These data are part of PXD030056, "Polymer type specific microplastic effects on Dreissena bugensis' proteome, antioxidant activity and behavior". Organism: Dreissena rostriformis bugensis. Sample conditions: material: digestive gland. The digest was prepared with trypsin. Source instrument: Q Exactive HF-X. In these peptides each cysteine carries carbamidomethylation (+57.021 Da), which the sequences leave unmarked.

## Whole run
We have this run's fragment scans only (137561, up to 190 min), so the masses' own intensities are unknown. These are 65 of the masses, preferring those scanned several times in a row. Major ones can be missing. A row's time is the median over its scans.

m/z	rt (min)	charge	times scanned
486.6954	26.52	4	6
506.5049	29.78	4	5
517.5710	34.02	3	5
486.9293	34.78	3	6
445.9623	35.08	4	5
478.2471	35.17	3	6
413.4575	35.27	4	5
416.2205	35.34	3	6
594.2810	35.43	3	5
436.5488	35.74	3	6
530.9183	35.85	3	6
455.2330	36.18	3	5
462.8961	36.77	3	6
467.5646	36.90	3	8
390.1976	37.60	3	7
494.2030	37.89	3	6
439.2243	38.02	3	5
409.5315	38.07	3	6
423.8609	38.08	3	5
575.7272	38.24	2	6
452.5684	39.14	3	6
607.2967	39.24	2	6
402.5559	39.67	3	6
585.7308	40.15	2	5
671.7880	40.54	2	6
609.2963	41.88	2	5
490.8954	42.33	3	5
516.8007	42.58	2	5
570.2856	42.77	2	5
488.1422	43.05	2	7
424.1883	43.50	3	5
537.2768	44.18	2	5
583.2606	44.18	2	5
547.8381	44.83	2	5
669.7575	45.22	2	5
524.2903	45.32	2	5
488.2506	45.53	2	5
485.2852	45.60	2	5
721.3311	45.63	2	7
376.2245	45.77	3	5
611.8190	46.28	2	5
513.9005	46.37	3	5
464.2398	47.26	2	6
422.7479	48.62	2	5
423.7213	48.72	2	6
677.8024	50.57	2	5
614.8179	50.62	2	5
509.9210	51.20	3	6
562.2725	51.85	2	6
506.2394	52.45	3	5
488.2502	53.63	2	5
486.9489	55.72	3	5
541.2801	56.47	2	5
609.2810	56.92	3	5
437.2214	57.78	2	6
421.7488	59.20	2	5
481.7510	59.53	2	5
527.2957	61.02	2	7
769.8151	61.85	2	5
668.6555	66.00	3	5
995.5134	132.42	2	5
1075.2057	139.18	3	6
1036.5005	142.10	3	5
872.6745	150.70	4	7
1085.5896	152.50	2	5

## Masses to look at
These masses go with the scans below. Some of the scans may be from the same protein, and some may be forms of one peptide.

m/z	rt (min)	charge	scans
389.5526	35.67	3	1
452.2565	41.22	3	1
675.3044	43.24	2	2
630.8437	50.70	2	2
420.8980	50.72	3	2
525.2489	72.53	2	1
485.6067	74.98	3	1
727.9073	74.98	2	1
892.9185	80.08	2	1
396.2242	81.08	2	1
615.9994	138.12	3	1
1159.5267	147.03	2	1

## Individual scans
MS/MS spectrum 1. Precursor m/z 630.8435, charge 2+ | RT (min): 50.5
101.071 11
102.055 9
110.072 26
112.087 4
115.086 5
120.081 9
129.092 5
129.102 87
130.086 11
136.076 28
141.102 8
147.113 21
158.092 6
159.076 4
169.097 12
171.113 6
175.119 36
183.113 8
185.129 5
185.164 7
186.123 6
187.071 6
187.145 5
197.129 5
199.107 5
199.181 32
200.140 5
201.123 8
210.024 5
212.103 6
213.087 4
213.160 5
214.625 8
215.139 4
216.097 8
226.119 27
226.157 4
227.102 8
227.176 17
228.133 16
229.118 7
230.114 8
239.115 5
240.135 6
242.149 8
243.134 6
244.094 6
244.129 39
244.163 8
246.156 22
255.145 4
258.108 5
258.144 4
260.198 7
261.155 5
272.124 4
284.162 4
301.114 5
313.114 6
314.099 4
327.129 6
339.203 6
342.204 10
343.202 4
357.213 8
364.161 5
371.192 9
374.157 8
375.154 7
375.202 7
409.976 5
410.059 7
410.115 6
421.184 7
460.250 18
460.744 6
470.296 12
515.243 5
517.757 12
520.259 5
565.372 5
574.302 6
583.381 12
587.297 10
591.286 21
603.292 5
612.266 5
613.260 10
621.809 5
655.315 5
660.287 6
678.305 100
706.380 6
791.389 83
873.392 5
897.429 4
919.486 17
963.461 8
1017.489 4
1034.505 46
Fragment ions: y6 (678.305), y7 (791.389), y9 (1034.505), y1 (175.119), a2 (199.181), y2 (246.156), y8++ (460.250), y8 (919.486), b2 (227.176), y9++ (517.757), b5 (583.381), b4 (470.296), b3 (342.204), Imm-E (102.055), int LDK (357.213), y3 (375.202), y1-NH3 (158.092), y10++ (574.302), y6-H2O (660.287), b5-H2O (565.372), Imm-R-NH3 (112.087), y9-NH3 (1017.489)
Rank 1: LLDKISSEEAR (high)

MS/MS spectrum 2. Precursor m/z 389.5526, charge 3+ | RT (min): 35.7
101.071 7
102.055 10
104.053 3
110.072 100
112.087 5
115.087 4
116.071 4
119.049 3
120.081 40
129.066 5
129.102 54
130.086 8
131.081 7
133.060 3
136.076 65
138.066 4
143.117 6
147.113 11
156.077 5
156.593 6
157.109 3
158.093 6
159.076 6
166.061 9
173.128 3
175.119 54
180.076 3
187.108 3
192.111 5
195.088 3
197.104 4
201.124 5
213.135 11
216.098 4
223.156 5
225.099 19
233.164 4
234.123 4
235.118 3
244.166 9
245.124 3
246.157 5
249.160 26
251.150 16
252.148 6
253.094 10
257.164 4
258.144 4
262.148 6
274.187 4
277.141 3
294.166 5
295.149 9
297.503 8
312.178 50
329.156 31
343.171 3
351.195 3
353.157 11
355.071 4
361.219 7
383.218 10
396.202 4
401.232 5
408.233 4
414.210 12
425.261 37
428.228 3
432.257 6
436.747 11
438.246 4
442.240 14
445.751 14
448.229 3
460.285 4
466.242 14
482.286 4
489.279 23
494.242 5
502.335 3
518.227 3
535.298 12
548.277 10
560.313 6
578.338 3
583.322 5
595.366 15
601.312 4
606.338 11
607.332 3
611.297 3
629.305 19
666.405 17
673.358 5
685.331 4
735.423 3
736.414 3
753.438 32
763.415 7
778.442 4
Fragment ions: Imm-H (110.072), Imm-Y (136.076), y1 (175.119), y2 (312.178), y3 (425.261), y7 (753.438), a2 (249.160), b6 (629.305), int HS (225.099), y6 (666.405), int IH (251.150), y5 (595.366), y8++ (445.751), b3 (414.210), y3++ (213.135), y8-H2O++ (436.747), int HSAG (353.157), y2-NH3 (295.149), y8+++ (297.503), int SA-CO (131.081), int AG-CO (101.071), y1-NH3 (158.093), y2++ (156.593), int SA (159.076), int AG (129.066), int IH-CO (223.156), Imm-R-NH3 (112.087), y2-H2O (294.166), int SAG (216.098), y3-NH3 (408.233), b3-H2O (396.202), a6 (601.312), int HS-CO (197.104), y1-H2O (157.109), y7-NH3 (736.414), y5-NH3 (578.338), y7-H2O (735.423), b6-H2O (611.297)
Rank 1: YIHSAGIIHR (high)

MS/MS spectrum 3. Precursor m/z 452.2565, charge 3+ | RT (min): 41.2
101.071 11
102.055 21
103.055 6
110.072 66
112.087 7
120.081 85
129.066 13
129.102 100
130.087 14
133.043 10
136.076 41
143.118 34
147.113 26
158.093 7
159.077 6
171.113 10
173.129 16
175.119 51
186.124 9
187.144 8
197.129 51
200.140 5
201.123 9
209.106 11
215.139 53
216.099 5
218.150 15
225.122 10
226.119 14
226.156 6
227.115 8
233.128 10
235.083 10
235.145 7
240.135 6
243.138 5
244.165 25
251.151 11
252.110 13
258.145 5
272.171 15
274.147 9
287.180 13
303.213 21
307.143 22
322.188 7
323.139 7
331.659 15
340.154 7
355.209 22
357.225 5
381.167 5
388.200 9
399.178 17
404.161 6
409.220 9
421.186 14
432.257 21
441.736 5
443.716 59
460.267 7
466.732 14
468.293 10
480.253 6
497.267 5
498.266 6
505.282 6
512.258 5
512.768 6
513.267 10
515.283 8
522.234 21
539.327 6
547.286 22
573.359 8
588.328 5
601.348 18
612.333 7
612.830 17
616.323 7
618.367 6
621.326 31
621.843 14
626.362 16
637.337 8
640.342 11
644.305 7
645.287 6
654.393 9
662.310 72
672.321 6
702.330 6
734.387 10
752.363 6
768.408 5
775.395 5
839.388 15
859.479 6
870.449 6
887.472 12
Fragment ions: y1-H2O (129.102), Imm-F (120.081), Imm-H (110.072), y1 (147.113), y3 (355.209), b5 (601.348), y11-NH3++ (612.830), y6 (626.362), a2 (173.129), y2 (218.150), y1-NH3 (130.087), b8 (887.472), Imm-Q (101.071), y4 (468.293), int SAIH (409.220), b2 (201.123), Imm-R-NH3 (112.087), y11-H2O++ (612.333), int AIH (322.188), b8-NH3 (870.449), a8 (859.479), y5 (539.327), y2-H2O (200.140), b3 (357.225)
Rank 1: LSRPFQSAIHAK (high)

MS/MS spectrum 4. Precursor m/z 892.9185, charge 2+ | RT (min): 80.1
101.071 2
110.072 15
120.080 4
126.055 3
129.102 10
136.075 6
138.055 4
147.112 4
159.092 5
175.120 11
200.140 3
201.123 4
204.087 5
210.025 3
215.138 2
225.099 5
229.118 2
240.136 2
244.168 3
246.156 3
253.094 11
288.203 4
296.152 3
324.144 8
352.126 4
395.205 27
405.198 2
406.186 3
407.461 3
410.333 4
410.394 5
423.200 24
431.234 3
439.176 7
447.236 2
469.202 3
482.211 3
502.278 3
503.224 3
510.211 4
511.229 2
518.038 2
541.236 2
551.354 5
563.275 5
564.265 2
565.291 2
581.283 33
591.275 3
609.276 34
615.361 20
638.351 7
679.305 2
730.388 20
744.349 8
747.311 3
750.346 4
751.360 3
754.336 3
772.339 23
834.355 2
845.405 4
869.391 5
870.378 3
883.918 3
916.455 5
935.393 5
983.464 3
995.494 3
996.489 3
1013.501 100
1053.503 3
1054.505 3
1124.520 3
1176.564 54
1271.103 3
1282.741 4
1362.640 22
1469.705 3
Fragment ions: -
Rank 1: none found

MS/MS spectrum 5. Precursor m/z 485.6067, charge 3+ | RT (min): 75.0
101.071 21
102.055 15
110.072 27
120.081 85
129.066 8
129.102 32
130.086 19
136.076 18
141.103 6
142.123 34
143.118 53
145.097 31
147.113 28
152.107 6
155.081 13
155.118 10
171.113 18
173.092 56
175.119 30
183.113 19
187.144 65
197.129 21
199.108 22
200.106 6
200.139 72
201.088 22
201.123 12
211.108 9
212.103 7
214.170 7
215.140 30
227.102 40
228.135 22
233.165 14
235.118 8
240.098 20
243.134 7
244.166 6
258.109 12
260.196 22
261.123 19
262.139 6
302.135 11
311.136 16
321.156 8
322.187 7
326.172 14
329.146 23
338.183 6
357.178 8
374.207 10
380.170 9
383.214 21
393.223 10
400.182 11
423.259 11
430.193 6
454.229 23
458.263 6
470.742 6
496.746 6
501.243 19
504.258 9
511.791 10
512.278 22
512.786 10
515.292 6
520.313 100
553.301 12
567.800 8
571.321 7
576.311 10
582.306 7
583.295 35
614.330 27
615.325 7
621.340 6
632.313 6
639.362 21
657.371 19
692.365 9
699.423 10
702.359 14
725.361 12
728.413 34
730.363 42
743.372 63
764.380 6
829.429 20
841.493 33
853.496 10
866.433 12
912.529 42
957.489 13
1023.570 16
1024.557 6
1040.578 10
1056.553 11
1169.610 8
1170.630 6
Fragment ions: y4 (520.313), a2 (187.144), y8 (912.529), y6 (728.413), y7 (841.493), y1-H2O (129.102), b2 (215.140), y1 (147.113), Imm-H (110.072), int AEQ (329.146), y2 (260.196), y9-NH3++ (512.278), Imm-Q (101.071), b2-H2O (197.129), y5 (657.371), y1-NH3 (130.086), Imm-Y (136.076), y9-NH3 (1023.570), int AEQ-H2O (311.136), Imm-E (102.055), int AEQA (400.182), int TAE (302.135), y3 (423.259), y10-H2O++ (576.311), int ALAH (393.223), y9 (1040.578), int PYL (374.207), int LAH (322.187), int TAEQ (430.193)
Rank 1: ITAEQALAHPYLK (high)

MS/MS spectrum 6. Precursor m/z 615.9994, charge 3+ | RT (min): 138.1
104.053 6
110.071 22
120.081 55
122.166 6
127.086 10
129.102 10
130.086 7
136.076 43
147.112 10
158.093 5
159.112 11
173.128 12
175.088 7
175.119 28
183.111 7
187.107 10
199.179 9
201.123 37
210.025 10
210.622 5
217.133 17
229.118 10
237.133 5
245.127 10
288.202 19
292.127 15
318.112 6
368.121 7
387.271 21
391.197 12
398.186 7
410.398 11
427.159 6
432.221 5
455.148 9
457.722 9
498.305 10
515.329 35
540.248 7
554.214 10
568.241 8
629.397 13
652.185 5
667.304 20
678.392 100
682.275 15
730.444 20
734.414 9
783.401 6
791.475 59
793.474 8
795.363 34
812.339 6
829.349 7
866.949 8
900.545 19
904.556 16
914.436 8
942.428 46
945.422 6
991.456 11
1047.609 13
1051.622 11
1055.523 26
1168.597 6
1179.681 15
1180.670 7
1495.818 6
Fragment ions: y5 (678.392), y6 (791.475), Imm-F (120.081), b8 (942.428), Imm-Y (136.076), b2 (201.123), y4 (515.329), b7 (795.363), y1 (175.119), b9 (1055.523), Imm-H (110.071), y3 (387.271), b6 (667.304), y2 (288.202), y7 (904.556), y9 (1179.681), int YQ (292.127), int YQV (391.197), a2 (173.128), y8 (1051.622), y4-NH3 (498.305), int SDDH (455.148), b5 (568.241), y14++ (866.949), a8 (914.436), b7++ (398.186), int DDH (368.121), b2-H2O (183.111), b10 (1168.597), int HV (237.133), y1-NH3 (158.093)
Rank 1: LSDDHVQFLIYQVLR (high)

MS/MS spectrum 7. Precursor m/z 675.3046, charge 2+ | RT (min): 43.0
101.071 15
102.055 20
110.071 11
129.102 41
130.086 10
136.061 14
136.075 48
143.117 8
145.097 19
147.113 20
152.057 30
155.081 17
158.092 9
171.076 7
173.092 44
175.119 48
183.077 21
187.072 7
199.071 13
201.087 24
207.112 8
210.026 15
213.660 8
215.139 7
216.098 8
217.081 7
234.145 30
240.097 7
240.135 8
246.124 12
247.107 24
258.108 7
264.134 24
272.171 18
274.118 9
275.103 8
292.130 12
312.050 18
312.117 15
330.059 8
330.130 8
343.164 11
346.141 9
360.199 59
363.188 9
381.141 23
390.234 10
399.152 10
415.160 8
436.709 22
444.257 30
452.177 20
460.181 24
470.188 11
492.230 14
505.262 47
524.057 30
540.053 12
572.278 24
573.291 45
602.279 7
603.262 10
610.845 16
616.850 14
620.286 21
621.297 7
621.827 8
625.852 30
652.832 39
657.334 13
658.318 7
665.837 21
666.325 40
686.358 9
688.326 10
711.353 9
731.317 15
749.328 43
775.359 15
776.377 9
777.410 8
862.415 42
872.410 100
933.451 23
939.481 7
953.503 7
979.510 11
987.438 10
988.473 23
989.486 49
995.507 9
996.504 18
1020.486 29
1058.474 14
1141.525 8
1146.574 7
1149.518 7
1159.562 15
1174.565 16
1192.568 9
Fragment ions: y8 (872.410), Imm-Y (136.075), y1 (175.119), y4 (444.257), b4-H2O (460.181), a2 (264.134), y8++ (436.709), Imm-E (102.055), a1 (101.071), y7 (775.359), y10 (1058.474), b2 (292.130), y9 (987.438), y6 (688.326), b2-H2O (274.118), b3-NH3 (346.141), y1-NH3 (158.092), b2-NH3 (275.103)
Rank 1: QYADPSDEPTAR (high)

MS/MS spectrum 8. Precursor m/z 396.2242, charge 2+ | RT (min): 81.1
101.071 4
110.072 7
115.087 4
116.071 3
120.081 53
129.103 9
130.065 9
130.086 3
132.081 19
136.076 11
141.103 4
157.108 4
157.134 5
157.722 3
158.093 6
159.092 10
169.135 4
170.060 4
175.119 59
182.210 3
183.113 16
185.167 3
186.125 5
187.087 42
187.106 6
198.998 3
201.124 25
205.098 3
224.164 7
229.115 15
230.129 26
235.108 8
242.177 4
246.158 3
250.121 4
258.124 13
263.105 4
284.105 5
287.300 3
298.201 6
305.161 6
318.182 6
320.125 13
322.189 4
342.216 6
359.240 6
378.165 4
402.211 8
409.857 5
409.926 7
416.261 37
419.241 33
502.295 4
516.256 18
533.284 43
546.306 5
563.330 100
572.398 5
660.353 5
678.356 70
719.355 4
Fragment ions: y5 (563.330), y6 (678.356), y1 (175.119), Imm-F (120.081), y4 (416.261), a2 (201.124), b2 (229.115), int DFG (320.125), int DF-CO (235.108), y3 (359.240), y1-NH3 (158.093), int FGL (318.182), y3-NH3 (342.216), y5-NH3 (546.306), y6-H2O (660.353), int DF (263.105), y1-H2O (157.108), y2 (246.158), int FG (205.098)
Rank 1: LDFGLAR (medium); else IDFGLAR (very low)
These differ only by I and L, which have the same mass.

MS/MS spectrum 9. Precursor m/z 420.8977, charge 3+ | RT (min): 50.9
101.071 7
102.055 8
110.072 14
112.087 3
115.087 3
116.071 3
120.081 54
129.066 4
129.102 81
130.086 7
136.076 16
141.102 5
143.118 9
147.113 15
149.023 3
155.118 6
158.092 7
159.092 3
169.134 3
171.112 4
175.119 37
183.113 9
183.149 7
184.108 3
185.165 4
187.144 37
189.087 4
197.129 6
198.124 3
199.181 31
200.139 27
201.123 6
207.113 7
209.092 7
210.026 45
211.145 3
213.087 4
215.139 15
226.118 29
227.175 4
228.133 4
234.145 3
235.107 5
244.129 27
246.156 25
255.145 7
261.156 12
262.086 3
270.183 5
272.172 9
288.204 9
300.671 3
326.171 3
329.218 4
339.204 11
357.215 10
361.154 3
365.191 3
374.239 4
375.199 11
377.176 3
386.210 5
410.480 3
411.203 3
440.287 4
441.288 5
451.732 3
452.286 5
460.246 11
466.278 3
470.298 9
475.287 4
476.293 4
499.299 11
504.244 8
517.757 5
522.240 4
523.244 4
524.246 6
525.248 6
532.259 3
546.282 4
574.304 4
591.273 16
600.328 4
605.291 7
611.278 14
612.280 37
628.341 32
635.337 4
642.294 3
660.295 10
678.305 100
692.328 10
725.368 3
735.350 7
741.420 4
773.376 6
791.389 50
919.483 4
The same neutral mass as scan 1, in a different charge state and at about the same time. Recurring here: that scan's y2, y3, y6, y7, y8, y8++, y9++ and y10++.
Fragment ions: y6 (678.305), y7 (791.389), y1 (175.119), a2 (199.181), y2 (246.156), y5 (591.273), y3 (375.199), y8++ (460.246), int LDK (357.215), y6-H2O (660.295), b4 (470.298), y4 (504.244), Imm-E (102.055), y1-NH3 (158.092), y7-H2O (773.376), b4-H2O (452.286), y9++ (517.757), b2 (227.175), y8 (919.483), y10++ (574.304), int KIS (329.218), y8-NH3++ (451.732), Imm-R-NH3 (112.087)
Rank 1: LLDKISSEEAR (high)

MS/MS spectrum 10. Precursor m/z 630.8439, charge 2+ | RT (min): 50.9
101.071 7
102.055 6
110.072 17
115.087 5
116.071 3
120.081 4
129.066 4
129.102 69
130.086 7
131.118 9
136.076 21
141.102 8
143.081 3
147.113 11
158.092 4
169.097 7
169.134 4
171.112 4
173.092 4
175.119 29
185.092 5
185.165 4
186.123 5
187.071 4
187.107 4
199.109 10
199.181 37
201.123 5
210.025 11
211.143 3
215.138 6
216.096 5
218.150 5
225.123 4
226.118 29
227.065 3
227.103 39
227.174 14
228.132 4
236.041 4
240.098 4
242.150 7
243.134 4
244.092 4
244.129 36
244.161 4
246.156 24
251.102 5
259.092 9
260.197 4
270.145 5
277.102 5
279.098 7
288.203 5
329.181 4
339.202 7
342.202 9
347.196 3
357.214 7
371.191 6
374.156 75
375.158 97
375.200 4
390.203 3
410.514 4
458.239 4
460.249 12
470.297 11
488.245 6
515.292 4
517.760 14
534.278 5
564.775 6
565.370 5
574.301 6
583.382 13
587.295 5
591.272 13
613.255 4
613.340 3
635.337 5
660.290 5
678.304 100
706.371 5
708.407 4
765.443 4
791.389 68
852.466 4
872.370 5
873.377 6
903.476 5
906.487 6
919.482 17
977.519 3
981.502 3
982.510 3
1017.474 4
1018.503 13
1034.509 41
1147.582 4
Same precursor as scan 1 and at about the same time. The peaks in common include that scan's y3, y6, y7, y8, y8++, y9, y9++ and y10++.
Fragment ions: y6 (678.304), y7 (791.389), y9 (1034.509), a2 (199.181), y1 (175.119), y2 (246.156), y8 (919.482), y9++ (517.760), b2 (227.174), y5 (591.272), b5 (583.382), y8++ (460.249), b4 (470.297), b3 (342.202), int LDK (357.214), Imm-E (102.055), y10++ (574.301), y6-H2O (660.290), b5-H2O (565.370), y10 (1147.582), y1-NH3 (158.092), y3 (375.200), y9-NH3 (1017.474)
Rank 1: LLDKISSEEAR (high)

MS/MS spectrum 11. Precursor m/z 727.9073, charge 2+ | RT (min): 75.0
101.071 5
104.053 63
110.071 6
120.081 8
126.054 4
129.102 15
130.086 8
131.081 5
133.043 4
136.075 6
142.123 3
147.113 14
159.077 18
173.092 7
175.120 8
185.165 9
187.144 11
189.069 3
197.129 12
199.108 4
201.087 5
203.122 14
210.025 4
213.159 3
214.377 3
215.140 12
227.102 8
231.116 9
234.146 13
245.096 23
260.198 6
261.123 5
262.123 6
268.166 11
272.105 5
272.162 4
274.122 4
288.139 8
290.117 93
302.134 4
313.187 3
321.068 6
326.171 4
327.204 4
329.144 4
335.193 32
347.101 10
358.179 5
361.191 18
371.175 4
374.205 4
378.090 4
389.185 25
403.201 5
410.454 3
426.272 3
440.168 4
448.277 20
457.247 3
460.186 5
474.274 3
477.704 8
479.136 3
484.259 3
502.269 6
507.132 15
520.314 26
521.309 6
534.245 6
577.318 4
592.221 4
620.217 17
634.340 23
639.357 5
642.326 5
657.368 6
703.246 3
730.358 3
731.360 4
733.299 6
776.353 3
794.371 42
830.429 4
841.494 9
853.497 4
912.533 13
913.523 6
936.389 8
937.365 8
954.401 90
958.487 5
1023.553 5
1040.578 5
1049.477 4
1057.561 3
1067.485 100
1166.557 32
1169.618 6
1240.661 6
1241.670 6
Same neutral mass as scan 5, in a different charge state and at about the same time. Shared peaks include scan 5's b2, y1, y2, y4, y5, y7, y8 and y9.
Fragment ions: y4 (520.314), y1-H2O (129.102), y1 (147.113), y8 (912.533), b2-H2O (197.129), b2 (215.140), a2 (187.144), b3-H2O (268.166), y7 (841.494), y1-NH3 (130.086), y11 iso1 (1241.670), Imm-H (110.071), Imm-Y (136.075), y11 (1240.661), y2 (260.198), y5 (657.368), y10 (1169.618), y9-NH3 (1023.553), y9 (1040.578), Imm-Q (101.071)
Rank 1: ITAEQALAHPYLK (fairly high)

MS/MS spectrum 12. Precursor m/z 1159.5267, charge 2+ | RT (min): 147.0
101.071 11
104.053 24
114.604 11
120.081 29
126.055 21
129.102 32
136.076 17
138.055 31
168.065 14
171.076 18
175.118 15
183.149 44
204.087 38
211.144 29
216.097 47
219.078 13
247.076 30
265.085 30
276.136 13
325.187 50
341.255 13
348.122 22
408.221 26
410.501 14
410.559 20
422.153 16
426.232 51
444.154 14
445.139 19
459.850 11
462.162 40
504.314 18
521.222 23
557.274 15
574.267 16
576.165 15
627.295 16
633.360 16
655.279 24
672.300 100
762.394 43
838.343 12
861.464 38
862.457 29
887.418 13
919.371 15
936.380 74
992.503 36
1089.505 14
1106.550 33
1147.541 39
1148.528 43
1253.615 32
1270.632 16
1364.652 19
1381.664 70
Fragment ions: int PINTMD (672.300), y8 (936.380), b11 (1381.664), int PINT (426.232), int PIN (325.187), b6 (762.394), int NTMD (462.162), b7 (861.464), b8 (992.503), b9 (1106.550), b10 (1253.615), y2 (265.085), y2-H2O (247.076), Imm-F (120.081), Imm-M (104.053), int VYEE (521.222), int TMD (348.122), b11-NH3 (1364.652), b4 (504.314), Imm-Y (136.076), b5 (633.360), int YEE (422.153), int PINTM (557.274), y8-NH3 (919.371), b9-NH3 (1089.505), b3 (341.255), Imm-Q (101.071)
Rank 1: KLVYEEVMNFQPINTMDMD at M+1 (high)

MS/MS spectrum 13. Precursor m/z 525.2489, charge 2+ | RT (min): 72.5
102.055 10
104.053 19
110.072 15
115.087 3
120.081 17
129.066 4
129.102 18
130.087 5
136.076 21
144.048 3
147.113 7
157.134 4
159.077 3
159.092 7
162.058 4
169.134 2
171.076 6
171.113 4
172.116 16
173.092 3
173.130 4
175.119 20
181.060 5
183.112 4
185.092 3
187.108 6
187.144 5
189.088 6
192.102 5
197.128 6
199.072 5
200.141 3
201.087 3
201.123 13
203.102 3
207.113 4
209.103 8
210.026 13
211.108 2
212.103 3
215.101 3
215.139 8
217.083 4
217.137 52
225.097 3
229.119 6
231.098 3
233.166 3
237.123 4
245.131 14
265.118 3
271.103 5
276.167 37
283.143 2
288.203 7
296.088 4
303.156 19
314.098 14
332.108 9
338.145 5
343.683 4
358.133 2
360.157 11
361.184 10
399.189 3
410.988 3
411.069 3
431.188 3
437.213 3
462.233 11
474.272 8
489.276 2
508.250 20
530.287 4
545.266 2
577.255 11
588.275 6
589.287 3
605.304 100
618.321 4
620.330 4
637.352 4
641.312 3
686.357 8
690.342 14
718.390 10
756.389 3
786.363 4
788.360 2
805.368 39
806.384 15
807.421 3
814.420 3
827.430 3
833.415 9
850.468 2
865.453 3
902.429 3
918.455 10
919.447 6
Fragment ions: a2 (217.137), y7 (805.368), y2 (276.167), y1 (175.119), Imm-M (104.053), b2 (245.131), y6 (690.342), y4 (462.233), y5 (577.255), b3 (360.157), y8 (918.455), b5 (588.275)
Rank 1: MLDLDADTR (high)

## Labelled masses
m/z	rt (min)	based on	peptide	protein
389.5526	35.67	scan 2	YIHSAGIIHR	mitogen-activated protein kinase (A0A9D4GQT5)
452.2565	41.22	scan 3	LSRPFQSAIHAK	mitogen-activated protein kinase (A0A9D4GQT5)
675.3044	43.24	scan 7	QYADPSDEPTAR	mitogen-activated protein kinase (A0A9D4GQT5)
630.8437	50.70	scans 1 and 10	LLDKISSEEAR	mitogen-activated protein kinase (A0A9D4GQT5)
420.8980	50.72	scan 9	LLDKISSEEAR	mitogen-activated protein kinase (A0A9D4GQT5)
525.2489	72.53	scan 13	MLDLDADTR	mitogen-activated protein kinase (A0A9D4GQT5)
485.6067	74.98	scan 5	ITAEQALAHPYLK	mitogen-activated protein kinase (A0A9D4GQT5)
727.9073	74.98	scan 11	ITAEQALAHPYLK	mitogen-activated protein kinase (A0A9D4GQT5)
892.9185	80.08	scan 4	unknown	-
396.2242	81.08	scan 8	LDFGLAR (I or L uncertain)	mitogen-activated protein kinase (A0A9D4GQT5)
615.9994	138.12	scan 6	LSDDHVQFLIYQVLR	mitogen-activated protein kinase (A0A9D4GQT5)
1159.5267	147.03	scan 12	KLVYEEVMNFQPINTMDMD at M+1	mitogen-activated protein kinase (A0A9D4GQT5)

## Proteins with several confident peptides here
- Scans 1, 2, 3, 5, 6, 7, 8, 9, 10, 11, 12 and 13: 9 peptides of mitogen-activated protein kinase (DPMN_121596, A0A9D4GQT5, Dreissena polymorpha). These scans cover residues 58-69, 125-139, 143-152, 170-176, 249-259, 291-324 and 342-360 of its 360 residues.